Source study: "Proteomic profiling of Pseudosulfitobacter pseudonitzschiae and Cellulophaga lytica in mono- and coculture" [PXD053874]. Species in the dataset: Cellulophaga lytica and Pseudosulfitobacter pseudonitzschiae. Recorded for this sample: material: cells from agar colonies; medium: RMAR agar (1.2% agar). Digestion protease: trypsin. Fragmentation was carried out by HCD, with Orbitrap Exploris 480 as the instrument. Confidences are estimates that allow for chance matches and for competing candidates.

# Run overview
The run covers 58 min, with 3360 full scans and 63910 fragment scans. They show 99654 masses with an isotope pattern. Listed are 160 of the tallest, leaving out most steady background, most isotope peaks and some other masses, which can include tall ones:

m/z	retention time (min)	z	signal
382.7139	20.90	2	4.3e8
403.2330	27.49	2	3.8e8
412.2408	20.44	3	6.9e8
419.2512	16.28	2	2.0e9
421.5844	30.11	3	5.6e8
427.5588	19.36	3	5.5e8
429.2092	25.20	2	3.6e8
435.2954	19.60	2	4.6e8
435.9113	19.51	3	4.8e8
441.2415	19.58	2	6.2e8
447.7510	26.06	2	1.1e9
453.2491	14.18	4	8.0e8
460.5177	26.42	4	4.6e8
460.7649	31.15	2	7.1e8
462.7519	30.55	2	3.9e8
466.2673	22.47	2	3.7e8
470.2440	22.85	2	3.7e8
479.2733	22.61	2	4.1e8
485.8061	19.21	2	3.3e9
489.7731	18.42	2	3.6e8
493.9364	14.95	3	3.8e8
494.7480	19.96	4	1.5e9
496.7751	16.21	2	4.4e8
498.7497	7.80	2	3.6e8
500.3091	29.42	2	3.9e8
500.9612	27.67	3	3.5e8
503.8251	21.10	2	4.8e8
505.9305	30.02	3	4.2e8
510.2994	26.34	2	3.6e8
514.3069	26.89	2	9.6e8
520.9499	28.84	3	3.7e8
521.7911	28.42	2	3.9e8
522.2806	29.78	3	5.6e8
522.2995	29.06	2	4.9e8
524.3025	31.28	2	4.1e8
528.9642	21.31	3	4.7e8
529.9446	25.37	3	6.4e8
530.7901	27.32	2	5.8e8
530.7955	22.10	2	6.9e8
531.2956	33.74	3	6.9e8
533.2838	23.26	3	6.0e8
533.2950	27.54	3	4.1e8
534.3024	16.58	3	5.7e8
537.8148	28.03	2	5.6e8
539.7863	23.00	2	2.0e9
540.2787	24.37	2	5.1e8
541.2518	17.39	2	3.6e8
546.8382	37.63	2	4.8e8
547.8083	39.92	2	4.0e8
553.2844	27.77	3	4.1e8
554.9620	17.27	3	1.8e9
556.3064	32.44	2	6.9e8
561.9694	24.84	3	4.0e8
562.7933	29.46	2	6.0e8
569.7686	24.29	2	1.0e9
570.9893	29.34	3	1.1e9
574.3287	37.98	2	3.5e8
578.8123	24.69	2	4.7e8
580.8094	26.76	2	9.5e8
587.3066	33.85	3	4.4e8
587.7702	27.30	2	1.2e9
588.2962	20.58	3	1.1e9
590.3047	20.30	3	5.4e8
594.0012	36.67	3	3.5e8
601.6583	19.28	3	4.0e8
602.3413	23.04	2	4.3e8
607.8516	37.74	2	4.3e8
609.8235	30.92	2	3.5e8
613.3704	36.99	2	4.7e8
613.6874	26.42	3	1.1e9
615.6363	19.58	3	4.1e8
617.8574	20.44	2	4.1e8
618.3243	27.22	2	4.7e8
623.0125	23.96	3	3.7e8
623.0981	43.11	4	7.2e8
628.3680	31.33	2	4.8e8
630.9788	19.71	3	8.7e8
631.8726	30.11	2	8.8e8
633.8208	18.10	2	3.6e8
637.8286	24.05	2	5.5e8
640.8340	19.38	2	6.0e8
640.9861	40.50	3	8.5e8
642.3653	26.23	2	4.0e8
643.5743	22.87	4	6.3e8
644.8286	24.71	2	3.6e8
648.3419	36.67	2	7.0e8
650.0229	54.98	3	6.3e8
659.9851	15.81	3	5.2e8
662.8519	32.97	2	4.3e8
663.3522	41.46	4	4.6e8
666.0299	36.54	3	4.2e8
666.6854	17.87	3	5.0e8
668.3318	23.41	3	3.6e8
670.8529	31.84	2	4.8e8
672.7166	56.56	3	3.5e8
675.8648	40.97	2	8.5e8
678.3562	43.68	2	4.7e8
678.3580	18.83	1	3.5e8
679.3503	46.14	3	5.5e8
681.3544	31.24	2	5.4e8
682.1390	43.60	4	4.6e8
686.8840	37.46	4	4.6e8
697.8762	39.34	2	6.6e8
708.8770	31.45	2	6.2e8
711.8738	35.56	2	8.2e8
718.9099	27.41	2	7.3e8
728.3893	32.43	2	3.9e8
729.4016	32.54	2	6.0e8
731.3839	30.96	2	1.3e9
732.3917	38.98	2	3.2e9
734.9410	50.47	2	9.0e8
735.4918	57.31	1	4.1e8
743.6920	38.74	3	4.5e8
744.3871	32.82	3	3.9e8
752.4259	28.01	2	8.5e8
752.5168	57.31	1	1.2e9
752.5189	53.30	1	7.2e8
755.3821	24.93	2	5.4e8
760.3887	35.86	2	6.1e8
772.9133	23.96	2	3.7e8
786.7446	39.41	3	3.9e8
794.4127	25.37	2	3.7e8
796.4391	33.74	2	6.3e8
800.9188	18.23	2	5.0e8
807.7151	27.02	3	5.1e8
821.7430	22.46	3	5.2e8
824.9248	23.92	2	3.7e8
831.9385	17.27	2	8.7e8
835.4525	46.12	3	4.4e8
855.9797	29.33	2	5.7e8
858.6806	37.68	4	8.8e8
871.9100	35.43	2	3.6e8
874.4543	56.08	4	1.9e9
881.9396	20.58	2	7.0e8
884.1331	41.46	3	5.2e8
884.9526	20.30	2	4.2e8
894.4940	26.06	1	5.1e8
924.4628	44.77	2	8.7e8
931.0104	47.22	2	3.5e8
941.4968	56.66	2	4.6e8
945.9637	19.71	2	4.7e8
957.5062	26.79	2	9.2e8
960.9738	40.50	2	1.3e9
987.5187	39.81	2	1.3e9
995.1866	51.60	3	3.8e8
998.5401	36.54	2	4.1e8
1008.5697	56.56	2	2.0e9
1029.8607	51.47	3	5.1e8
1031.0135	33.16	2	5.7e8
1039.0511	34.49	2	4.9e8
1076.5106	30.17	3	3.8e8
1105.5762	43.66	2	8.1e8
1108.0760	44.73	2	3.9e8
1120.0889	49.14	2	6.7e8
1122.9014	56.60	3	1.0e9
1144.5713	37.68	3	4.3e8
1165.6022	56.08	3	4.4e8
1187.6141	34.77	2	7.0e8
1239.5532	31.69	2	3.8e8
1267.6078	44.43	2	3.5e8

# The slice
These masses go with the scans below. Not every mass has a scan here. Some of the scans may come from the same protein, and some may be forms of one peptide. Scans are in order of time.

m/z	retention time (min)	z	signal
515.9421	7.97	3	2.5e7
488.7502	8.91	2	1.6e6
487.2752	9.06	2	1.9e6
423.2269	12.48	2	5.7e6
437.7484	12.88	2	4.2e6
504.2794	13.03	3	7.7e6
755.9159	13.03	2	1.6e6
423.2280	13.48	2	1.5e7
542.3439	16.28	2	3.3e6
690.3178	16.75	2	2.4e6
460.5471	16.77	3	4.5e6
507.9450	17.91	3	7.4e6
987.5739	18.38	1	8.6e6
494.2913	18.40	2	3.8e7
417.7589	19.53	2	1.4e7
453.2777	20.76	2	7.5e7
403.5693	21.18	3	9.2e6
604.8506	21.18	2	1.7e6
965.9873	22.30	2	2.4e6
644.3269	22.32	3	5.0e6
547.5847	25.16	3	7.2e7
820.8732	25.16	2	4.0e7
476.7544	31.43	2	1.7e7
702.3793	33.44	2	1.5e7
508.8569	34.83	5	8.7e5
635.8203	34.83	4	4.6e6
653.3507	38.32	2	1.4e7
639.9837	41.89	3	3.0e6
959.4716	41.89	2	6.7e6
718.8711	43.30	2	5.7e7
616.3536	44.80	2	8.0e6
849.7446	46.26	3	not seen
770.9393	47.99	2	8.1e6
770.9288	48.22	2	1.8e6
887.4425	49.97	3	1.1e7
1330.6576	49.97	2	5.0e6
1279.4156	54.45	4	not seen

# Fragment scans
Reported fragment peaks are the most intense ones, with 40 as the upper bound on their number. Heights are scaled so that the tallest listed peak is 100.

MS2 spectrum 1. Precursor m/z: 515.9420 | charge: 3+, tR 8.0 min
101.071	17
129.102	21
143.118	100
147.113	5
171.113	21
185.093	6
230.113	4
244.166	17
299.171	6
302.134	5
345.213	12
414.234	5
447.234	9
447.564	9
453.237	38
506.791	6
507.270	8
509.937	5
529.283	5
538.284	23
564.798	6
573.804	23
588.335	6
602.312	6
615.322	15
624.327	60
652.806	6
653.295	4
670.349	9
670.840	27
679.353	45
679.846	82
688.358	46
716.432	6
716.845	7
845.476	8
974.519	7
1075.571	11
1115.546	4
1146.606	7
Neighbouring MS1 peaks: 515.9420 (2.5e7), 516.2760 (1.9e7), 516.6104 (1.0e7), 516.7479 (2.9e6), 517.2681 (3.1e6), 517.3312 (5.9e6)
Assignment: GIQTATEEKKDTPK
Probability correct: 99%
Assigned peaks: 147.113 (y1) | 244.166 (y2) | 345.213 (y3) | 588.335 (y5) | 716.432 (y6) | 845.476 (y7) | 974.519 (y8) | 1075.571 (y9) | 538.284 (y9^2) | 1146.606 (y10) | 573.804 (y10^2) | 624.327 (y11^2) | 688.358 (y12^2) | 171.113 (b2) | 299.171 (b3) | 129.102 (y1-H2O) | 414.234 (y7-H2O^2) | 529.283 (y9-H2O^2) | 564.798 (y10-H2O^2) | 615.322 (y11-H2O^2) | 679.353 (y12-H2O^2) | 679.846 (y12-NH3^2) | 143.118 (a2) | 509.937 (precursor-H2O^3) | 230.113 (int(QT)) | 302.134 (int(ATE)) | 101.071 (Q immonium)

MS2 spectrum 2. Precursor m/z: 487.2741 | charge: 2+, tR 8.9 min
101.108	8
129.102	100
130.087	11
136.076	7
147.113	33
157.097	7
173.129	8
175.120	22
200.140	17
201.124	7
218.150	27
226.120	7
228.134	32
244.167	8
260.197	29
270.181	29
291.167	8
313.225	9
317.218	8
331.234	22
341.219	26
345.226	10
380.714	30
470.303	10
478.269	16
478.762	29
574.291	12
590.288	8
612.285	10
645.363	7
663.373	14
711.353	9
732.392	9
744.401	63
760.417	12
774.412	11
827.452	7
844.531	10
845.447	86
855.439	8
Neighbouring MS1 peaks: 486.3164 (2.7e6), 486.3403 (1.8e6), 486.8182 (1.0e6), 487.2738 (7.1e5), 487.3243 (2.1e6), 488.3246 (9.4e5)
Assignment: KTGLNDAVR
Probability correct: 99%
Assigned peaks: 175.120 (y1) | 345.226 (y3) | 574.291 (y5) | 744.401 (y7) | 845.447 (y8) | 827.452 (y8-H2O) | 101.108 (a1) | 478.269 (precursor-H2O^2) | 478.762 (precursor-NH3^2)

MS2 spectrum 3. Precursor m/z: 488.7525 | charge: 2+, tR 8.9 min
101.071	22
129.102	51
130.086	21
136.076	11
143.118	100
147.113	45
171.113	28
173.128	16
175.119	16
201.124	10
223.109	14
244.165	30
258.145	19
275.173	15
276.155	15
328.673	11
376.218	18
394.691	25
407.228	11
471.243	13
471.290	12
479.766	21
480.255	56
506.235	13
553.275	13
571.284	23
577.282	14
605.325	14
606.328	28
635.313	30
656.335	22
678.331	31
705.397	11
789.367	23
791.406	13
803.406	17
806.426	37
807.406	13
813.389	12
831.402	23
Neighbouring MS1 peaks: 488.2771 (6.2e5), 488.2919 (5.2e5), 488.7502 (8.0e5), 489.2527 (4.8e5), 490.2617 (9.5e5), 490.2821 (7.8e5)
Relative to scan 1, the neutral mass is about 569.31 Da lighter. The peaks in common include that scan's b2 and y1. Shifted by that mass: scan 1's y7 to 276.155 (y2 here), y10 to 577.282 (y5 here).
Assignment: GIQTATEEK
Probability correct: 90%
Assigned peaks: 147.113 (y1) | 276.155 (y2) | 577.282 (y5) | 678.331 (y6) | 171.113 (b2) | 129.102 (y1-H2O) | 130.086 (y1-NH3) | 258.145 (y2-H2O) | 789.367 (y7-NH3) | 394.691 (y7-H2O^2) | 143.118 (a2) | 101.071 (Q immonium)

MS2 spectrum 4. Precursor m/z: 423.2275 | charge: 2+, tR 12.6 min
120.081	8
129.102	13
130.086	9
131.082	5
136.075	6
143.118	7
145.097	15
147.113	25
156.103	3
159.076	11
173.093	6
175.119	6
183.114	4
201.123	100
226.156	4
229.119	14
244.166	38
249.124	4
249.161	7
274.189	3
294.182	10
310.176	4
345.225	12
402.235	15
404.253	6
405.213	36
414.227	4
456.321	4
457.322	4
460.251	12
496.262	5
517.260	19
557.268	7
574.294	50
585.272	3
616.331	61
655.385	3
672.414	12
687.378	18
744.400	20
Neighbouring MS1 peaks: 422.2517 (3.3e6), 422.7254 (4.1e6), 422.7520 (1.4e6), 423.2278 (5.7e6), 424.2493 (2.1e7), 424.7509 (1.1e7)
Compared with scan 2, this peptide measures about 128.09 Da lighter. Shared peaks include that scan's y1, y3, y5 and y7.
Assignment: TGLNDAVR
Probability correct: 99%
Assigned peaks: 175.119 (y1) | 274.189 (y2) | 345.225 (y3) | 460.251 (y4) | 574.294 (y5) | 687.378 (y6) | 744.400 (y7) | 159.076 (b2) | 557.268 (y5-NH3) | 131.082 (a2) | 244.166 (a3) | 414.227 (precursor-H2O^2)

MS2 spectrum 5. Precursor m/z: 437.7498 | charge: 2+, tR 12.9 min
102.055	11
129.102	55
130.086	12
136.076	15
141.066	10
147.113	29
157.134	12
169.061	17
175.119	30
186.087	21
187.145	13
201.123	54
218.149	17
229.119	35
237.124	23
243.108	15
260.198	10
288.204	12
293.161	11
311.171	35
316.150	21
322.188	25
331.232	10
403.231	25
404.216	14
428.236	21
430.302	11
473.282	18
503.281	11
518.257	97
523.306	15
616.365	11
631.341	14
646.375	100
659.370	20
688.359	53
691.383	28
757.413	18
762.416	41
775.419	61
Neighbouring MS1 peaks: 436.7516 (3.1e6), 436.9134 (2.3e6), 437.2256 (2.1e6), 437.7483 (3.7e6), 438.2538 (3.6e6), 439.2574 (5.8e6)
Assignment: VESEVLAK
Probability correct: 99%
Assigned peaks: 147.113 (y1) | 218.149 (y2) | 331.232 (y3) | 430.302 (y4) | 646.375 (y6) | 775.419 (y7) | 229.119 (b2) | 316.150 (b3) | 129.102 (y1-H2O) | 130.086 (y1-NH3) | 757.413 (y7-H2O) | 201.123 (a2) | 102.055 (E immonium)

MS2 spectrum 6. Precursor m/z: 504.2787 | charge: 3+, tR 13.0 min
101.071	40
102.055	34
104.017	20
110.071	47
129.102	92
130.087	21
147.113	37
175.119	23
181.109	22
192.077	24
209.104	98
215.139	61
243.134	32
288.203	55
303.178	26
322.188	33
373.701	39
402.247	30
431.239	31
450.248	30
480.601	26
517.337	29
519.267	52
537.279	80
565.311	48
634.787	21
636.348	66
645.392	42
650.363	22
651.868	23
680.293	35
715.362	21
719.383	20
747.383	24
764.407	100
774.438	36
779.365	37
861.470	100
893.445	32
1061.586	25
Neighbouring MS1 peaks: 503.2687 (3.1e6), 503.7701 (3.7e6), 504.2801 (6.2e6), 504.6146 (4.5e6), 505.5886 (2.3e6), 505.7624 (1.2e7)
Assignment: AHLQSLSEQEKIK
Probability correct: 99%
Assigned peaks: 147.113 (y1) | 517.337 (y4) | 645.392 (y5) | 774.438 (y6) | 861.470 (y7) | 431.239 (y7^2) | 1061.586 (y9) | 651.868 (y11^2) | 480.601 (y12^3) | 209.104 (b2) | 322.188 (b3) | 450.248 (b4) | 537.279 (b5) | 650.363 (b6) | 129.102 (y1-H2O) | 130.087 (y1-NH3) | 519.267 (b5-H2O) | 719.383 (b7-H2O) | 181.109 (a2) | 101.071 (Q immonium) | 102.055 (E immonium) | 110.071 (H immonium)
Probably mixed in: LEQAYVQR (2+), giving 175.119 (y1) | 243.134 (b2) | 303.178 (y2) | 402.247 (y3) | 565.311 (y4) | 636.348 (y5) | 764.407 (y6) | 893.445 (y7)

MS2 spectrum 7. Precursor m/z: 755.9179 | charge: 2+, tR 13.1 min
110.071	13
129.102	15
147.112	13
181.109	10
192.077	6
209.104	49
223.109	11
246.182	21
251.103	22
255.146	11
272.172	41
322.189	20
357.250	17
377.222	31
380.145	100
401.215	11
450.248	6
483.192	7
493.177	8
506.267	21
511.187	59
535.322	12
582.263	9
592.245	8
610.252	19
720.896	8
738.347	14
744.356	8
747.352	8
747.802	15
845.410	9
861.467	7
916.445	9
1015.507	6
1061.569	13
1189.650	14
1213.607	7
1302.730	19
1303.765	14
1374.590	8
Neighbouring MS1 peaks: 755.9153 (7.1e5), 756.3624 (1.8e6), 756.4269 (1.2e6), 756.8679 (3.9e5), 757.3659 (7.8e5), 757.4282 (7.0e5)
Same neutral mass as scan 6, in a different charge state and at about the same time. Shared peaks include scan 6's b2, b3, b4, y1, y7 and y9.
Assignment: AHLQSLSEQEKIK
Probability correct: 90%
Assigned peaks: 147.112 (y1) | 861.467 (y7) | 1061.569 (y9) | 1189.650 (y10) | 1302.730 (y11) | 209.104 (b2) | 322.189 (b3) | 450.248 (b4) | 129.102 (y1-H2O) | 181.109 (a2) | 110.071 (H immonium)

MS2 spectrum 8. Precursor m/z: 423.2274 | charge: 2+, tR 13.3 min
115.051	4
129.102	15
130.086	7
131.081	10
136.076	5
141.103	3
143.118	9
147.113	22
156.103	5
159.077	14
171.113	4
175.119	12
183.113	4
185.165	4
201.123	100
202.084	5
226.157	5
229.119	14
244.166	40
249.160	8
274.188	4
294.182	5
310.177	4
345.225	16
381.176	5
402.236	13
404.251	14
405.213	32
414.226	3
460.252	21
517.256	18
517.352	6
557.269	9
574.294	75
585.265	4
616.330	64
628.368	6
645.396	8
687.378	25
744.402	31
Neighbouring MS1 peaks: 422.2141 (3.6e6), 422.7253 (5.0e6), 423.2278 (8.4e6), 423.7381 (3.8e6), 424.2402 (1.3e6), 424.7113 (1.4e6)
Same precursor as scan 4. Shared peaks include scan 4's b2, y1, y2, y3, y4, y5, y6 and y7.
Assignment: TGLNDAVR
Probability correct: 99%
Assigned peaks: 175.119 (y1) | 274.188 (y2) | 345.225 (y3) | 460.252 (y4) | 574.294 (y5) | 687.378 (y6) | 744.402 (y7) | 159.077 (b2) | 557.269 (y5-NH3) | 131.081 (a2) | 244.166 (a3) | 414.226 (precursor-H2O^2)

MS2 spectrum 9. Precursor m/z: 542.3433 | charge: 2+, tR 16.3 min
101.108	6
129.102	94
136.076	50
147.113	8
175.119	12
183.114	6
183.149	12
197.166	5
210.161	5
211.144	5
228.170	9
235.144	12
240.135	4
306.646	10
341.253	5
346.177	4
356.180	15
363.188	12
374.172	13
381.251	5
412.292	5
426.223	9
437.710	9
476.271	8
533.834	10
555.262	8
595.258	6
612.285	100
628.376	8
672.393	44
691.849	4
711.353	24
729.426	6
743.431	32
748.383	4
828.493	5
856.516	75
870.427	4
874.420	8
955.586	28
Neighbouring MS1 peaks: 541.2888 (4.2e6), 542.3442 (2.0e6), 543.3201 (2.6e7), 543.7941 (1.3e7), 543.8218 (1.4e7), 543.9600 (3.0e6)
Assignment: KVIAPVISEK
Probability correct: 99%
Assigned peaks: 147.113 (y1) | 363.188 (y3) | 476.271 (y4) | 672.393 (y6) | 743.431 (y7) | 856.516 (y8) | 955.586 (y9) | 228.170 (b2) | 341.253 (b3) | 412.292 (b4) | 129.102 (y1-H2O) | 210.161 (b2-H2O) | 211.144 (b2-NH3) | 101.108 (a1) | 533.834 (precursor-NH3^2) | 381.251 (int(VIAP))

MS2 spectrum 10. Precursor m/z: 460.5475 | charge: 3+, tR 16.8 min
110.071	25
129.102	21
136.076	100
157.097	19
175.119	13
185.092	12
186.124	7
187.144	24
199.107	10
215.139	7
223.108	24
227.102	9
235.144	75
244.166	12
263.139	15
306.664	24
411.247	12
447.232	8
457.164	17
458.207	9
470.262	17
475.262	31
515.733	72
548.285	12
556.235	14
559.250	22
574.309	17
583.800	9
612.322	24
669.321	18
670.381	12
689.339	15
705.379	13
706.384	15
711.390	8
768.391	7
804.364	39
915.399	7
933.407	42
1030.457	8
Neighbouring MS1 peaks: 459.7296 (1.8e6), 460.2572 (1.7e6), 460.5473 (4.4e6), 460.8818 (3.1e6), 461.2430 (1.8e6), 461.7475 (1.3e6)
Assignment: YVSPEDDYHVR
Probability correct: 99%
Assigned peaks: 175.119 (y1) | 411.247 (y3) | 574.309 (y4) | 689.339 (y5) | 804.364 (y6) | 933.407 (y7) | 1030.457 (y8) | 515.733 (y8^2) | 559.250 (y9^2) | 263.139 (b2) | 915.399 (y7-H2O) | 458.207 (y7-H2O^2) | 235.144 (a2) | 157.097 (int(SP-CO)) | 185.092 (int(SP)) | 199.107 (int(PE-CO)) | 227.102 (int(PE)) | 110.071 (H immonium) | 136.076 (Y immonium)

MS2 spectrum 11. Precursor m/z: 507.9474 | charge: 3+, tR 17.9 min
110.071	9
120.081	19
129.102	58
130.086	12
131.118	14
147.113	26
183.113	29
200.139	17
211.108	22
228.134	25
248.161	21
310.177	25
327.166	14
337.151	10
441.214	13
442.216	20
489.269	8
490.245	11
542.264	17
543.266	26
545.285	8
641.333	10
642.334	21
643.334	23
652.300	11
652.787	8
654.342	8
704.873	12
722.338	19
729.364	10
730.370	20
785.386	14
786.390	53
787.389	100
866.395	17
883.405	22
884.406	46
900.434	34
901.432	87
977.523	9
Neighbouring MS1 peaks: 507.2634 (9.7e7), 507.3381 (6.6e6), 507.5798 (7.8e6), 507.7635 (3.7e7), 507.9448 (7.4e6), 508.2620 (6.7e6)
Assignment: LTSKDPLKFEDTK
Probability correct: 99%
Assigned peaks: 147.113 (y1) | 248.161 (y2) | 977.523 (y8) | 489.269 (y8^2) | 654.342 (y11^2) | 704.873 (y12^2) | 545.285 (b5) | 642.334 (b6) | 129.102 (y1-H2O) | 130.086 (y1-NH3) | 120.081 (F immonium)

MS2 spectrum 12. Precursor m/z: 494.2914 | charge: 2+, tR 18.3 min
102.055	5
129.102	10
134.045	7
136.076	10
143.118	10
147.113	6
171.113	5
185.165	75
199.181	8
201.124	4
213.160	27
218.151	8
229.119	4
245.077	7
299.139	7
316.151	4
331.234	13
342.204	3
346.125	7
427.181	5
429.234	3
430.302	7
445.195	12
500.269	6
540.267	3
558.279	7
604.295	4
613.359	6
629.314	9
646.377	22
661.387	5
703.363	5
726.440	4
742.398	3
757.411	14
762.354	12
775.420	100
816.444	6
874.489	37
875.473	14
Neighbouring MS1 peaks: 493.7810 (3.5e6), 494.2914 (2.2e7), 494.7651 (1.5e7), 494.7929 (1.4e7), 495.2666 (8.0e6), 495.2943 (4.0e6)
Compared with scan 5, this peptide measures about 113.08 Da heavier. Shared peaks include scan 5's y1, y2, y3, y4, y6 and y7. Shifted by that mass: scan 5's b2 to 342.204 (b3 here), b3 to 429.234 (b4 here).
Assignment: IVESEVLAK
Probability correct: 99%
Assigned peaks: 147.113 (y1) | 218.151 (y2) | 331.234 (y3) | 430.302 (y4) | 646.377 (y6) | 775.420 (y7) | 874.489 (y8) | 213.160 (b2) | 342.204 (b3) | 429.234 (b4) | 558.279 (b5) | 129.102 (y1-H2O) | 201.124 (y2-NH3) | 757.411 (y7-H2O) | 540.267 (b5-H2O) | 185.165 (a2) | 229.119 (int(VE)) | 316.151 (int(VES)) | 346.125 (int(ESE)) | 445.195 (int(VESE)) | 102.055 (E immonium)

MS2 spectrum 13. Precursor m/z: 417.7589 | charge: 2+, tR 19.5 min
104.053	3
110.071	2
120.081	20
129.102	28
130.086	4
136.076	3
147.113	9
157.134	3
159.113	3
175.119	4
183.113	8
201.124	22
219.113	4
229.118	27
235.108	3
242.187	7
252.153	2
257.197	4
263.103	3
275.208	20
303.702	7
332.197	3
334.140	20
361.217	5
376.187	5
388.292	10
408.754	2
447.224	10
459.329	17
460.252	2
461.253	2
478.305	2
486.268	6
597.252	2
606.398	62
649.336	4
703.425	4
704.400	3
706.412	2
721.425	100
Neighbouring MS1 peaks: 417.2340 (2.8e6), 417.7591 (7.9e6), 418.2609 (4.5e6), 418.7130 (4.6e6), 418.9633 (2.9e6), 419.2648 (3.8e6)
Assignment: IDFAIKK
Probability correct: 99%
Assigned peaks: 147.113 (y1) | 275.208 (y2) | 388.292 (y3) | 459.329 (y4) | 606.398 (y5) | 303.702 (y5^2) | 721.425 (y6) | 361.217 (y6^2) | 229.118 (b2) | 376.187 (b3) | 447.224 (b4) | 129.102 (y1-H2O) | 130.086 (y1-NH3) | 257.197 (y2-H2O) | 704.400 (y6-NH3) | 201.124 (a2) | 408.754 (precursor-H2O^2) | 219.113 (int(FA)) | 235.108 (int(DF-CO)) | 242.187 (int(IK)) | 263.103 (int(DF)) | 332.197 (int(FAI)) | 334.140 (int(DFA)) | 120.081 (F immonium)

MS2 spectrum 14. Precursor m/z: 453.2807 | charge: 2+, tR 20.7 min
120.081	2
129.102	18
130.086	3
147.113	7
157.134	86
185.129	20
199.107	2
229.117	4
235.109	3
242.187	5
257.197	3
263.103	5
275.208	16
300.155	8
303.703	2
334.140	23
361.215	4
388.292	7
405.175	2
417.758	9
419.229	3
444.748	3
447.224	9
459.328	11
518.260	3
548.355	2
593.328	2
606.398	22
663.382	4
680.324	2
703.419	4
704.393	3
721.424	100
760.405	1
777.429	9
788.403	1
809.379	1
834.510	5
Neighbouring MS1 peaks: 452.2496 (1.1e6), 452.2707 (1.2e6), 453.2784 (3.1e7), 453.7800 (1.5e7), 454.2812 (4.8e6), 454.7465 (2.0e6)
Compared with scan 13, this peptide measures about 71.04 Da heavier. Shared peaks include scan 13's y1, y2, y3, y4, y5, y5^2, y6 and y6^2. Moved by the same mass: scan 13's b2 to 300.155 (b3 here), b3 to 447.224 (b4 here), b4 to 518.260 (b5 here).
Assignment: AIDFAIKK
Probability correct: 90%
Assigned peaks: 147.113 (y1) | 275.208 (y2) | 388.292 (y3) | 459.328 (y4) | 606.398 (y5) | 303.703 (y5^2) | 721.424 (y6) | 361.215 (y6^2) | 834.510 (y7) | 417.758 (y7^2) | 185.129 (b2) | 300.155 (b3) | 447.224 (b4) | 518.260 (b5) | 129.102 (y1-H2O) | 130.086 (y1-NH3) | 257.197 (y2-H2O) | 703.419 (y6-H2O) | 704.393 (y6-NH3) | 157.134 (a2) | 419.229 (a4) | 229.117 (int(ID)) | 235.109 (int(DF-CO)) | 242.187 (int(IK)) | 263.103 (int(DF)) | 334.140 (int(DFA)) | 120.081 (F immonium)

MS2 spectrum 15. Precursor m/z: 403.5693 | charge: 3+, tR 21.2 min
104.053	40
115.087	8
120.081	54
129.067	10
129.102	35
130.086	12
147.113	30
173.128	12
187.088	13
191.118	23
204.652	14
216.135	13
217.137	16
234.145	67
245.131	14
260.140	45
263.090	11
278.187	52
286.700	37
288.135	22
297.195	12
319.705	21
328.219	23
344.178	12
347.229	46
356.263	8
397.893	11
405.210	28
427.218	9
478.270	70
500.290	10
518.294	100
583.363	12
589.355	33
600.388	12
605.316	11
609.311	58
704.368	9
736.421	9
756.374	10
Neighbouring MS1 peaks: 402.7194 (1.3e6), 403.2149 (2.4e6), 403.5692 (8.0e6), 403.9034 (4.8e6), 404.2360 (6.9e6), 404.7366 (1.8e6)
Assignment: KKVPFMMISK
Probability correct: 99%
Assigned peaks: 147.113 (y1) | 234.145 (y2) | 347.229 (y3) | 478.270 (y4) | 609.311 (y5) | 756.374 (y6) | 427.218 (y7^2) | 129.102 (b2^2) | 356.263 (b3) | 600.388 (b5) | 130.086 (y1-NH3) | 216.135 (y2-H2O) | 583.363 (b5-NH3) | 397.893 (precursor-NH3^3) | 217.137 (int(MI-CO)) | 245.131 (int(MI)) | 263.090 (int(MM)) | 104.053 (M immonium) | 120.081 (F immonium)

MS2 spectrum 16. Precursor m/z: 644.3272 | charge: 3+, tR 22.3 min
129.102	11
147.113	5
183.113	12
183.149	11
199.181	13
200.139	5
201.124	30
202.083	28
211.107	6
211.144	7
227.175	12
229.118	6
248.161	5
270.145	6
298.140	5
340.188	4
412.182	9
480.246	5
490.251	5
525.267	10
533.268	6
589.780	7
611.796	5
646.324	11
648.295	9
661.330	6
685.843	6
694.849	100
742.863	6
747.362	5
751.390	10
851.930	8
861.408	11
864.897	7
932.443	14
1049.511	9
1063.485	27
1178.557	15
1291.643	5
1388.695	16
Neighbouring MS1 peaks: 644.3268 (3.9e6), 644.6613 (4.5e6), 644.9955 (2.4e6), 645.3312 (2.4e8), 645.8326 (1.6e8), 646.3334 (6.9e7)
Assignment: EVSNIPLEDDDKTNLTK
Probability correct: 99%
Assigned peaks: 147.113 (y1) | 248.161 (y2) | 1049.511 (y9) | 1178.557 (y10) | 589.780 (y10^2) | 1291.643 (y11) | 646.324 (y11^2) | 1388.695 (y12) | 694.849 (y12^2) | 751.390 (y13^2) | 851.930 (y15^2) | 229.118 (b2) | 129.102 (y1-H2O) | 685.843 (y12-H2O^2) | 211.107 (b2-H2O) | 298.140 (b3-H2O) | 412.182 (b4-H2O) | 201.124 (a2) | 183.149 (int(IP-CO)) | 202.083 (int(SN)) | 211.144 (int(IP)) | 340.188 (int(PLE))

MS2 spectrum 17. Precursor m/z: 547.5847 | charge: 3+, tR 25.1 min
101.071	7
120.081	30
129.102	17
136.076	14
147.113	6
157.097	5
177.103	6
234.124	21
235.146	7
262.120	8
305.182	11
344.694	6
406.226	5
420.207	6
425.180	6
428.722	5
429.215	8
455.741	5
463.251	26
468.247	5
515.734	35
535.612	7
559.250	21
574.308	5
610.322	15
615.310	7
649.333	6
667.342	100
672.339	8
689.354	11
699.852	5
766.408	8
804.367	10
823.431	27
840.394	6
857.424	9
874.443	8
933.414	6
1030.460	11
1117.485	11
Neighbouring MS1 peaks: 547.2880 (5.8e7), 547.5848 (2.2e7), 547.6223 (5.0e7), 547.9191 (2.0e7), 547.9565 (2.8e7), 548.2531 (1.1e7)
Compared with scan 10, the neutral mass is about 261.11 Da heavier. Recurring here: scan 10's y4, y6, y7, y8, y8^2 and y9^2.
Assignment: NFYVSPEDDYHVR
Probability correct: 99%
Assigned peaks: 574.308 (y4) | 804.367 (y6) | 933.414 (y7) | 1030.460 (y8) | 515.734 (y8^2) | 1117.485 (y9) | 559.250 (y9^2) | 262.120 (b2) | 425.180 (b3) | 234.124 (a2) | 120.081 (F immonium) | 136.076 (Y immonium)
Probably mixed in: QLKDFGQGVGFGTSAK (3+), giving 147.113 (y1) | 305.182 (y3) | 463.251 (y5) | 610.322 (y6) | 667.342 (y7) | 766.408 (y8) | 823.431 (y9) | 874.443 (b8)

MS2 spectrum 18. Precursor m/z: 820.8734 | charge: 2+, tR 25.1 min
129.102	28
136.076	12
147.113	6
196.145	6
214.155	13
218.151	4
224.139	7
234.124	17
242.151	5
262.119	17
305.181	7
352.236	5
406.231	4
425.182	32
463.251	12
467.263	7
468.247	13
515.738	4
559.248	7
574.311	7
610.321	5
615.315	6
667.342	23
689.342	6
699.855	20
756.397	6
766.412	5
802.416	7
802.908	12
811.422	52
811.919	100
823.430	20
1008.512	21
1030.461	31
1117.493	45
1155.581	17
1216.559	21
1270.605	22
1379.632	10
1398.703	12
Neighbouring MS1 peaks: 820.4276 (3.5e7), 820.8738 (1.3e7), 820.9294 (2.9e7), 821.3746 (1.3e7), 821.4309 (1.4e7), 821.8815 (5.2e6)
Same neutral mass as scan 17, at another charge and at about the same time. Shared peaks include that scan's b2, b3, y4, y8, y8^2, y9 and y9^2.
Assignment: NFYVSPEDDYHVR
Probability correct: 99%
Assigned peaks: 574.311 (y4) | 689.342 (y5) | 1030.461 (y8) | 515.738 (y8^2) | 1117.493 (y9) | 559.248 (y9^2) | 1216.559 (y10) | 1379.632 (y11) | 262.119 (b2) | 425.182 (b3) | 234.124 (a2) | 136.076 (Y immonium)
Probably mixed in: QLKDFGQGVGFGTSAK (2+), giving 147.113 (y1) | 218.151 (y2) | 242.151 (b2) | 305.181 (y3) | 406.231 (y4) | 463.251 (y5) | 610.321 (y6) | 667.342 (y7) | 766.412 (y8) | 823.430 (y9) | 1008.512 (y11) | 1155.581 (y12) | 1270.605 (y13) | 1398.703 (y14)

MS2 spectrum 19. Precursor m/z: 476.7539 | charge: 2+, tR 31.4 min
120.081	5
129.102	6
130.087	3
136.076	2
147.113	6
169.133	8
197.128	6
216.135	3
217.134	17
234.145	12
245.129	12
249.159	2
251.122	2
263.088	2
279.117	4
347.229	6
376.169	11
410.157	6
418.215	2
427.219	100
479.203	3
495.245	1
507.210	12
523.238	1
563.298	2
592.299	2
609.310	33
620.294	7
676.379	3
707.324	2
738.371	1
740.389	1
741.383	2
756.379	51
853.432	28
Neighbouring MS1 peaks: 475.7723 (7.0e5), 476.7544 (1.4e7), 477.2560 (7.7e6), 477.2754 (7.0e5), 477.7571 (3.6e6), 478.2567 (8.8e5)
Compared with scan 15, the neutral mass is about 256.19 Da lighter. Shared peaks include scan 15's y1, y2, y3, y5, y6 and y7^2.
Assignment: VPFMMISK
Probability correct: 99%
Assigned peaks: 147.113 (y1) | 234.145 (y2) | 347.229 (y3) | 609.310 (y5) | 756.379 (y6) | 853.432 (y7) | 427.219 (y7^2) | 197.128 (b2) | 129.102 (y1-H2O) | 130.087 (y1-NH3) | 216.135 (y2-H2O) | 738.371 (y6-H2O) | 418.215 (y7-H2O^2) | 169.133 (a2) | 217.134 (int(PF-CO)) | 245.129 (int(PF)) | 251.122 (int(FM-CO)) | 263.088 (int(MM)) | 279.117 (int(FM)) | 376.169 (int(PFM)) | 410.157 (int(FMM)) | 507.210 (int(PFMM)) | 523.238 (int(FMMI)) | 620.294 (int(PFMMI)) | 707.324 (int(PFMMIS)) | 120.081 (F immonium)

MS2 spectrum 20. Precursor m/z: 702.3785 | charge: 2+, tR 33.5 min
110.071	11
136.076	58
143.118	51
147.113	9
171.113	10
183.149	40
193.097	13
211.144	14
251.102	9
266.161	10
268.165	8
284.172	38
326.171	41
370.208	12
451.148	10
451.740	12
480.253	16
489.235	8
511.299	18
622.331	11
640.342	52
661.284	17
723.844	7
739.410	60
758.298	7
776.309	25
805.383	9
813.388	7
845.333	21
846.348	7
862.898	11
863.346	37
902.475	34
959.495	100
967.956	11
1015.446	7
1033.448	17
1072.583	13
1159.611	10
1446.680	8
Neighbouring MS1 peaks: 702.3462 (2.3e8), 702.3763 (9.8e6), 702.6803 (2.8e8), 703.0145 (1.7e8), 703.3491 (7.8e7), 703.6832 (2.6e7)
Assignment: not identified
Some peaks fit a peptide that may have been co-isolated: GLPLDYGDDSLGYVENIHK (3+), giving 147.113 (y1) | 171.113 (b2) | 268.165 (b3) | 284.172 (y2) | 511.299 (y4) | 640.342 (y5) | 739.410 (y6) | 902.475 (y7) | 959.495 (y8) | 1033.448 (b10) | 1072.583 (y9) | 1159.611 (y10) | 1446.680 (y13)

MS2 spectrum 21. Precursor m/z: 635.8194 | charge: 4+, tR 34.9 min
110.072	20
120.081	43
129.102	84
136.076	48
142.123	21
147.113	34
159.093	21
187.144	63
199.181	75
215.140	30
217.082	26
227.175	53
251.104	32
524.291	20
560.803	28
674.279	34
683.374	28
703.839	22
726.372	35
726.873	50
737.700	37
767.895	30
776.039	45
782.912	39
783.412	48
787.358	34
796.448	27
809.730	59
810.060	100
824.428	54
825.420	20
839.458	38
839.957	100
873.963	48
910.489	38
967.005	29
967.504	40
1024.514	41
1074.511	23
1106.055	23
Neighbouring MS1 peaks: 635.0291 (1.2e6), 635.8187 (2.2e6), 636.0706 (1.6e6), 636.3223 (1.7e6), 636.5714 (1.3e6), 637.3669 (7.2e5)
Assignment: ITDYDWVLKDEDHNLFNFKK
Probability correct: 99%
Assigned peaks: 147.113 (y1) | 524.291 (y8^2) | 703.839 (y11^2) | 767.895 (y12^2) | 824.428 (y13^2) | 873.963 (y14^2) | 967.005 (y15^2) | 1024.514 (y16^2) | 1106.055 (y17^2) | 737.700 (y17^3) | 776.039 (y18^3) | 809.730 (y19^3) | 215.140 (b2) | 129.102 (y1-H2O) | 187.144 (a2) | 217.082 (int(TD)) | 110.072 (H immonium) | 120.081 (F immonium) | 136.076 (Y immonium) | 159.093 (W immonium) | 810.060 (y19^3 iso1) | 967.504 (y15^2 iso1)

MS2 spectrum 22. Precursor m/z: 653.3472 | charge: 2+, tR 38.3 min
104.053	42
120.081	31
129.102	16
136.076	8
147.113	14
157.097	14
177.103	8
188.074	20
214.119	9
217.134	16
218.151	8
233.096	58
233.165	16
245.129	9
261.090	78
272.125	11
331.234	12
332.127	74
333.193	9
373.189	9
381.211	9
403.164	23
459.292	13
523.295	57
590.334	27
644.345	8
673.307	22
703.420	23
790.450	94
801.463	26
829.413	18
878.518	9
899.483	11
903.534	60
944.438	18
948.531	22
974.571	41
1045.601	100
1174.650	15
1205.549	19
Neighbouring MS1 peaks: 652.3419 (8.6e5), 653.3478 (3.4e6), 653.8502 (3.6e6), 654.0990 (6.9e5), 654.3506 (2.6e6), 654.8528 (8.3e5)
Assignment: MEAALSLMQLAK
Probability correct: 90%
Assigned peaks: 147.113 (y1) | 218.151 (y2) | 331.234 (y3) | 459.292 (y4) | 590.334 (y5) | 703.420 (y6) | 790.450 (y7) | 903.534 (y8) | 974.571 (y9) | 1045.601 (y10) | 1174.650 (y11) | 261.090 (b2) | 332.127 (b3) | 403.164 (b4) | 129.102 (y1-H2O) | 233.096 (a2) | 644.345 (precursor-H2O^2) | 272.125 (int(EAA)) | 373.189 (int(LMQ)) | 104.053 (M immonium)

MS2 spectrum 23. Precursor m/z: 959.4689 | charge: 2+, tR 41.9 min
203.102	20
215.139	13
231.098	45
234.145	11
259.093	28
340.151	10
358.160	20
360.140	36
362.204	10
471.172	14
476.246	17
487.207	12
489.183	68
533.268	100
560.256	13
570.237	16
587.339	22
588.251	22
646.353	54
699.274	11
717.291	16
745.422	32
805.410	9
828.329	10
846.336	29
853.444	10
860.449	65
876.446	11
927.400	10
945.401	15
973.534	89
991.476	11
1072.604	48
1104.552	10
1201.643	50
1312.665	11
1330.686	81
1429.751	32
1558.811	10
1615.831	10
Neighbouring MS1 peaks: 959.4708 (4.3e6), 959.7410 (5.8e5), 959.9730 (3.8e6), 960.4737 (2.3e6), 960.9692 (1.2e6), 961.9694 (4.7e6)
Assignment: TEEEVEEVLDVIGNQSK
Probability correct: 99%
Assigned peaks: 234.145 (y2) | 362.204 (y3) | 476.246 (y4) | 533.268 (y5) | 646.353 (y6) | 745.422 (y7) | 860.449 (y8) | 973.534 (y9) | 1072.604 (y10) | 1201.643 (y11) | 1330.686 (y12) | 1429.751 (y13) | 1558.811 (y14) | 231.098 (b2) | 360.140 (b3) | 489.183 (b4) | 588.251 (b5) | 717.291 (b6) | 846.336 (b7) | 945.401 (b8) | 1312.665 (y12-H2O) | 471.172 (b4-H2O) | 570.237 (b5-H2O) | 828.329 (b7-H2O) | 927.400 (b8-H2O) | 203.102 (a2) | 560.256 (a5) | 259.093 (int(EE)) | 340.151 (int(EEV-H2O)) | 358.160 (int(EEV)) | 487.207 (int(EEEV))

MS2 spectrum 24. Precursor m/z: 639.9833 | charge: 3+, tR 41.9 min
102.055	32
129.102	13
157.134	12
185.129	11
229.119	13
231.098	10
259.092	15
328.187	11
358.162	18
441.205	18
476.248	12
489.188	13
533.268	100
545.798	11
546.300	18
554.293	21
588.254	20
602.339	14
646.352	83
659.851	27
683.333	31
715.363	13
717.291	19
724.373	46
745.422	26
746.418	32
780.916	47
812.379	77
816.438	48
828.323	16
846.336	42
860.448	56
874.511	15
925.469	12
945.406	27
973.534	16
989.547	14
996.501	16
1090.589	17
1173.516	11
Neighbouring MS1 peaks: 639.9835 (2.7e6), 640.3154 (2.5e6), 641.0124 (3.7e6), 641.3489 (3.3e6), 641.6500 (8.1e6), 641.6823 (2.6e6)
The same neutral mass as scan 23, at another charge and at about the same time. Recurring here: scan 23's b7, b8, y4, y5, y6, y7, y8 and y9.
Assignment: TEEEVEEVLDVIGNQSK
Probability correct: 99%
Assigned peaks: 476.248 (y4) | 533.268 (y5) | 646.352 (y6) | 745.422 (y7) | 860.448 (y8) | 973.534 (y9) | 231.098 (b2) | 489.188 (b4) | 588.254 (b5) | 717.291 (b6) | 846.336 (b7) | 945.406 (b8) | 1173.516 (b10) | 129.102 (y1-H2O) | 828.323 (b7-H2O) | 229.119 (int(EV)) | 259.092 (int(EE)) | 328.187 (int(VLD)) | 358.162 (int(EEV)) | 102.055 (E immonium)

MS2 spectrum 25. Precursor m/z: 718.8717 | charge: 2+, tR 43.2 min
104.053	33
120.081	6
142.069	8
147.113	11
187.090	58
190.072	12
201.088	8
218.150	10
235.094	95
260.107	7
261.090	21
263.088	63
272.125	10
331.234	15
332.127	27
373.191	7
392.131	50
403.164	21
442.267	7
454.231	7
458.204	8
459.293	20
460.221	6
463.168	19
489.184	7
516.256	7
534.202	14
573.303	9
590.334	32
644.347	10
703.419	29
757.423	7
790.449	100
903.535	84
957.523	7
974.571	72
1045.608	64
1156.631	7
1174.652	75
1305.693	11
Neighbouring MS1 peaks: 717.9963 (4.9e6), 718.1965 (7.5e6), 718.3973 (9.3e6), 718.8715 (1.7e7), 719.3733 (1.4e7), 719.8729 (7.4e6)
Against scan 22, this peptide measures about 131.05 Da heavier. Recurring here: scan 22's y4, y5, y6, y7, y8, y9, y10 and y11. Shifted by that mass: scan 22's b2 to 392.131 (b3 here), b3 to 463.168 (b4 here), b4 to 534.202 (b5 here).
Assignment: MMEAALSLMQLAK
Probability correct: 99%
Assigned peaks: 147.113 (y1) | 218.150 (y2) | 331.234 (y3) | 459.293 (y4) | 590.334 (y5) | 703.419 (y6) | 790.449 (y7) | 903.535 (y8) | 974.571 (y9) | 1045.608 (y10) | 1174.652 (y11) | 1305.693 (y12) | 263.088 (b2) | 392.131 (b3) | 463.168 (b4) | 534.202 (b5) | 442.267 (y4-NH3) | 573.303 (y5-NH3) | 1156.631 (y11-H2O) | 644.347 (y12-H2O^2) | 235.094 (a2) | 201.088 (int(EA)) | 260.107 (int(MQ)) | 261.090 (int(ME)) | 272.125 (int(EAA)) | 332.127 (int(MEA)) | 373.191 (int(LMQ)) | 403.164 (int(MEAA)) | 460.221 (int(SLMQ)) | 104.053 (M immonium)

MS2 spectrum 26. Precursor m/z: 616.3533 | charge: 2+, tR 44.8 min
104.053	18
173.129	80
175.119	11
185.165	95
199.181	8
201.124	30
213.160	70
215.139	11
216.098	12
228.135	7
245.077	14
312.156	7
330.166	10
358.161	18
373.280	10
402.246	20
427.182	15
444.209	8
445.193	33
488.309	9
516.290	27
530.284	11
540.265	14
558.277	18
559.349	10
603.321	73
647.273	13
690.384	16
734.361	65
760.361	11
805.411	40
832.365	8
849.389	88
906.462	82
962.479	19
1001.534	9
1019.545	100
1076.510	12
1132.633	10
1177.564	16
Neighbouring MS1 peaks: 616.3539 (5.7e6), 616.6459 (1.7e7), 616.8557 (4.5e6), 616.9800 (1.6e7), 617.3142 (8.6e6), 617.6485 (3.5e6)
Assignment: VLLTDMADLLK
Probability correct: 99%
Assigned peaks: 373.280 (y3) | 488.309 (y4) | 559.349 (y5) | 690.384 (y6) | 805.411 (y7) | 906.462 (y8) | 1019.545 (y9) | 1132.633 (y10) | 213.160 (b2) | 1001.534 (y9-H2O) | 185.165 (a2) | 215.139 (int(LT)) | 312.156 (int(LTD-H2O)) | 330.166 (int(LTD)) | 104.053 (M immonium)

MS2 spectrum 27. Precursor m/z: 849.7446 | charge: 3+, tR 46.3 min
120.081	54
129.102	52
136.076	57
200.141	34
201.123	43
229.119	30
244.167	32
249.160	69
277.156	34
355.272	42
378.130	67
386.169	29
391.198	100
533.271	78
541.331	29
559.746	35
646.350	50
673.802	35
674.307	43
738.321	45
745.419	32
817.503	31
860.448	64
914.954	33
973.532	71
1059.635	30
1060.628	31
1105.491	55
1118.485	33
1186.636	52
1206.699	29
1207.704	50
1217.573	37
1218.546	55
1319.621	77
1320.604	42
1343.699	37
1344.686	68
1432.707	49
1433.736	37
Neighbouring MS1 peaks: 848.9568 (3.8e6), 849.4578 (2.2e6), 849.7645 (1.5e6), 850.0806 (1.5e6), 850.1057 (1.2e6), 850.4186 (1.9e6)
Against scan 24, the neutral mass is about 629.28 Da heavier. The peaks in common include scan 24's y5, y6, y7, y8 and y9. Shifted by that mass: scan 24's b4 to 1118.485 (b9 here).
Assignment: VMDQRTEEEVEEVLDVIGNQSK
Probability correct: 90%
Assigned peaks: 533.271 (y5) | 646.350 (y6) | 745.419 (y7) | 860.448 (y8) | 973.532 (y9) | 1118.485 (b9) | 559.746 (b9^2) | 673.802 (b11^2) | 738.321 (b12^2) | 129.102 (y1-H2O) | 674.307 (b11^2 iso1)

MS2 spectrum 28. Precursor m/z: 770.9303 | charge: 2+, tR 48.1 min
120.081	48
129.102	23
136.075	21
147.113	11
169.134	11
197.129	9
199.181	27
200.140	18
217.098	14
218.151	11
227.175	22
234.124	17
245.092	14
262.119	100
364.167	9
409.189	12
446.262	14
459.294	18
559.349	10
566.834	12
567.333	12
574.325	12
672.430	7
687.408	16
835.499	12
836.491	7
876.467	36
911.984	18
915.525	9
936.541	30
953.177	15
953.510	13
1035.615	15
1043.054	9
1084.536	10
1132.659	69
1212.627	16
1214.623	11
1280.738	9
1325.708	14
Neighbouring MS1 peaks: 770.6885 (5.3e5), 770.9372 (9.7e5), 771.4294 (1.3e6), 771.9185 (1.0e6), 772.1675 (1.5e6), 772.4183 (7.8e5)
Assignment: FNFPVTYLIIDAK
Probability correct: 90%
Assigned peaks: 147.113 (y1) | 218.151 (y2) | 446.262 (y4) | 559.349 (y5) | 672.430 (y6) | 835.499 (y7) | 936.541 (y8) | 1035.615 (y9) | 1132.659 (y10) | 566.834 (y10^2) | 262.119 (b2) | 409.189 (b3) | 129.102 (y1-H2O) | 200.140 (y2-H2O) | 245.092 (b2-NH3) | 234.124 (a2) | 169.134 (int(PV-CO)) | 197.129 (int(PV)) | 199.181 (int(LI-CO)) | 227.175 (int(LI)) | 574.325 (int(PVTYL)) | 687.408 (int(PVTYLI)) | 120.081 (F immonium) | 136.075 (Y immonium) | 567.333 (y10^2 iso1)

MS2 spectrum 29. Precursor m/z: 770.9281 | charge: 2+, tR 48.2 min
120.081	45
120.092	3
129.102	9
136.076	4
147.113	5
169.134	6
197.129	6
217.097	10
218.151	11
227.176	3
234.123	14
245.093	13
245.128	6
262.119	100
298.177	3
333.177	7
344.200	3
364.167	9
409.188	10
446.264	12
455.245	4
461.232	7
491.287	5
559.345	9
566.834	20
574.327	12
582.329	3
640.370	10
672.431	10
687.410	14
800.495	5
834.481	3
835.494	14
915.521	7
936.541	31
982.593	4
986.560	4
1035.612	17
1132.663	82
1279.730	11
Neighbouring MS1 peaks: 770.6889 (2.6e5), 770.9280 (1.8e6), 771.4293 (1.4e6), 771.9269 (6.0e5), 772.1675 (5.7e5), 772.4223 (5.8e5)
Same precursor as scan 28 and at about the same time. The peaks in common include scan 28's y4, y5, y6, y7, y8, y9, y10 and y10^2.
Assignment: FNFPVTYLIIDAK
Probability correct: 99%
Assigned peaks: 147.113 (y1) | 218.151 (y2) | 333.177 (y3) | 446.264 (y4) | 559.345 (y5) | 672.431 (y6) | 835.494 (y7) | 936.541 (y8) | 1035.612 (y9) | 1132.663 (y10) | 566.834 (y10^2) | 1279.730 (y11) | 640.370 (y11^2) | 262.119 (b2) | 409.188 (b3) | 129.102 (y1-H2O) | 245.093 (b2-NH3) | 234.123 (a2) | 169.134 (int(PV-CO)) | 197.129 (int(PV)) | 227.176 (int(LI)) | 245.128 (int(FP)) | 298.177 (int(PVT)) | 344.200 (int(FPV)) | 491.287 (int(TYLI)) | 574.327 (int(PVTYL)) | 687.410 (int(PVTYLI)) | 120.081 (F immonium) | 136.076 (Y immonium)

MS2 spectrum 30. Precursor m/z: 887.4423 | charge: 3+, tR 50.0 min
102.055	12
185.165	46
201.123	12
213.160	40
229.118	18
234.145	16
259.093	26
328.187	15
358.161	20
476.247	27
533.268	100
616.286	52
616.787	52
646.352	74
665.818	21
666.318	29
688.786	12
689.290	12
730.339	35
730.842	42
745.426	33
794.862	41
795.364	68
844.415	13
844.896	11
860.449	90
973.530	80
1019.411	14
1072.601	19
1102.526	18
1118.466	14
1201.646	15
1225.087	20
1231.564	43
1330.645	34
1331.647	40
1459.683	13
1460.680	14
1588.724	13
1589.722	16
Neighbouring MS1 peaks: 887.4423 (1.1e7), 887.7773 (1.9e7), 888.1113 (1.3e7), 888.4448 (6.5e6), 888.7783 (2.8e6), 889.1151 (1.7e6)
Relative to scan 27, the neutral mass is about 113.09 Da heavier. Shared peaks include scan 27's y5, y6, y7, y8 and y9. Moved by the same mass, divided by the ion's charge: scan 27's b9 to 1231.564 (b10 here), b9^2 to 616.286 (b10^2 here), b11^2 to 730.339 (b12^2 here), b12^2 to 794.862 (b13^2 here).
Assignment: LVMDQRTEEEVEEVLDVIGNQSK
Probability correct: 99%
Assigned peaks: 234.145 (y2) | 476.247 (y4) | 533.268 (y5) | 646.352 (y6) | 745.426 (y7) | 860.449 (y8) | 973.530 (y9) | 1072.601 (y10) | 1201.646 (y11) | 213.160 (b2) | 1102.526 (b9) | 1231.564 (b10) | 616.286 (b10^2) | 665.818 (b11^2) | 1459.683 (b12) | 730.339 (b12^2) | 1588.724 (b13) | 794.862 (b13^2) | 185.165 (a2) | 201.123 (int(EV-CO)) | 229.118 (int(EV)) | 259.093 (int(EE)) | 328.187 (int(VLD)) | 358.161 (int(EEV)) | 102.055 (E immonium) | 616.787 (b10^2 iso1) | 666.318 (b11^2 iso1) | 730.842 (b12^2 iso1) | 795.364 (b13^2 iso1) | 1460.680 (b12 iso1) | 1589.722 (b13 iso1)

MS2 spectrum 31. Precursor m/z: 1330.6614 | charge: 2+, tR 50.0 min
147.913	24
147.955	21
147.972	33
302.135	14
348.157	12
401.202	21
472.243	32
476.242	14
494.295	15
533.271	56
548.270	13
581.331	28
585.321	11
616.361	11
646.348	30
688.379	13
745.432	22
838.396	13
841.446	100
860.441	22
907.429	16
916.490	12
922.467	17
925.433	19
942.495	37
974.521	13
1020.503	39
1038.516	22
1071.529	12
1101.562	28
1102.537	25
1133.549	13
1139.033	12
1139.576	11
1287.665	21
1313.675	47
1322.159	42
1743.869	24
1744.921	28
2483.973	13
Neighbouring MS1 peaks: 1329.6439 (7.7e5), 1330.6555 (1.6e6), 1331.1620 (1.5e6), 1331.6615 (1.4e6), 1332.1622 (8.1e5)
The same neutral mass as scan 30, at another charge and at about the same time. Recurring here: scan 30's b9, y4, y5, y6, y7 and y8.
Assignment: LVMDQRTEEEVEEVLDVIGNQSK
Probability correct: 90%
Assigned peaks: 476.242 (y4) | 533.271 (y5) | 646.348 (y6) | 745.432 (y7) | 860.441 (y8) | 1101.562 (y19^2) | 1102.537 (b9) | 1313.675 (y12-NH3) | 1322.159 (precursor-NH3^2)

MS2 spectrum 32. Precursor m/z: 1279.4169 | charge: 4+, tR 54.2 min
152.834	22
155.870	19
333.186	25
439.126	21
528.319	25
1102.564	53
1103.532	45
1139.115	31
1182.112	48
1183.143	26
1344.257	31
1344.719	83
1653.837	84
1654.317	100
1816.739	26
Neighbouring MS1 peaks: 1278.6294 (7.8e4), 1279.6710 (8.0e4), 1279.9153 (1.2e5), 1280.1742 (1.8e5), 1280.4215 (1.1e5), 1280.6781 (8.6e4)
Assignment: unidentified

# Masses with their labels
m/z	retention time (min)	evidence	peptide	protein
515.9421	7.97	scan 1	GIQTATEEKKDTPK	accD
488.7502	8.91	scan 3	GIQTATEEK	accD
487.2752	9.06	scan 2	KTGLNDAVR	accD
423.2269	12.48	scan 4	TGLNDAVR	accD
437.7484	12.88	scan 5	VESEVLAK	accD
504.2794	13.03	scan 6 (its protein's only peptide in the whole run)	AHLQSLSEQEKIK	Glycine dehydrogenase (F0RED2) (rests on one peptide)
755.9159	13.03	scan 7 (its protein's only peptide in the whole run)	AHLQSLSEQEKIK	Glycine dehydrogenase (F0RED2) (rests on one peptide)
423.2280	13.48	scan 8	TGLNDAVR	accD
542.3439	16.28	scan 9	KVIAPVISEK	Transcriptional regulator, DeoR family (F0RBW2)
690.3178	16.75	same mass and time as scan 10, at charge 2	YVSPEDDYHVR	accD
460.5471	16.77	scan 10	YVSPEDDYHVR	accD
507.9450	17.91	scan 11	LTSKDPLKFEDTK	accD
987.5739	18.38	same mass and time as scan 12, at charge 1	IVESEVLAK	accD
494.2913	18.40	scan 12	IVESEVLAK	accD
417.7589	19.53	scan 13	IDFAIKK	accD
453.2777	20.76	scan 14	AIDFAIKK	accD
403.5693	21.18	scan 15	KKVPFMMISK	accD
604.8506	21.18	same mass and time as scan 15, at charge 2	KKVPFMMISK	accD
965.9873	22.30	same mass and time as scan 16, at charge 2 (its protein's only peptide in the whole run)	EVSNIPLEDDDKTNLTK	CcoQ/FixQ family Cbb3-type cytochrome c oxidase assembly chaperone (F0RE98) (rests on one peptide)
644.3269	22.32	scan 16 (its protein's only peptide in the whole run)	EVSNIPLEDDDKTNLTK	CcoQ/FixQ family Cbb3-type cytochrome c oxidase assembly chaperone (F0RE98) (rests on one peptide)
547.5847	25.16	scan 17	NFYVSPEDDYHVR	accD
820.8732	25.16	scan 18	NFYVSPEDDYHVR	accD
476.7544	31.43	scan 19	VPFMMISK	accD
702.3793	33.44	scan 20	unknown	-
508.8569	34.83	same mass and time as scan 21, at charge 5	ITDYDWVLKDEDHNLFNFKK	Thiol:disulfide interchange protein TlpA (F0R9H8)
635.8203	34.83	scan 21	ITDYDWVLKDEDHNLFNFKK	Thiol:disulfide interchange protein TlpA (F0R9H8)
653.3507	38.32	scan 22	MEAALSLMQLAK	accD
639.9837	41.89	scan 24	TEEEVEEVLDVIGNQSK	FIST C domain-containing protein (F0RGN7)
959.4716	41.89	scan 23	TEEEVEEVLDVIGNQSK	FIST C domain-containing protein (F0RGN7)
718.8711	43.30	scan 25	MMEAALSLMQLAK	accD
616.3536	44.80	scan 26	VLLTDMADLLK	Transcriptional regulator, DeoR family (F0RBW2)
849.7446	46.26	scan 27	VMDQRTEEEVEEVLDVIGNQSK	FIST C domain-containing protein (F0RGN7)
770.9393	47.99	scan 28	FNFPVTYLIIDAK	Thiol:disulfide interchange protein TlpA (F0R9H8)
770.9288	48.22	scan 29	FNFPVTYLIIDAK	Thiol:disulfide interchange protein TlpA (F0R9H8)
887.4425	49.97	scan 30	LVMDQRTEEEVEEVLDVIGNQSK	FIST C domain-containing protein (F0RGN7)
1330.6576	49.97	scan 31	LVMDQRTEEEVEEVLDVIGNQSK	FIST C domain-containing protein (F0RGN7)
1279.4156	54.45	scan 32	unknown	-

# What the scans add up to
- Scans 1, 2, 3, 4, 5, 8, 10, 11, 12, 13, 14, 15, 17, 18, 19, 22 and 25: 15 peptides of Acetyl-coenzyme A carboxylase carboxyl transferase subunit beta (accD, F0RB84). These scans cover residues 11-24, 35-56, 79-91, 103-111, 147-163 and 169-181 of its 292 residues.
- Scans 9 and 26: 2 peptides of Transcriptional regulator, DeoR family (Celly_0746, F0RBW2). These scans cover residues 20-30 and 200-209 of its 249 residues.
- Scans 21, 28 and 29: 2 peptides of Thiol:disulfide interchange protein TlpA (Celly_0465, F0R9H8). These scans cover residues 39-58 and 116-128 of its 173 residues.
- Scans 23, 24, 27, 30 and 31: 3 peptides of FIST C domain-containing protein (Celly_1238, F0RGN7). These scans cover residues 322-344 of its 377 residues.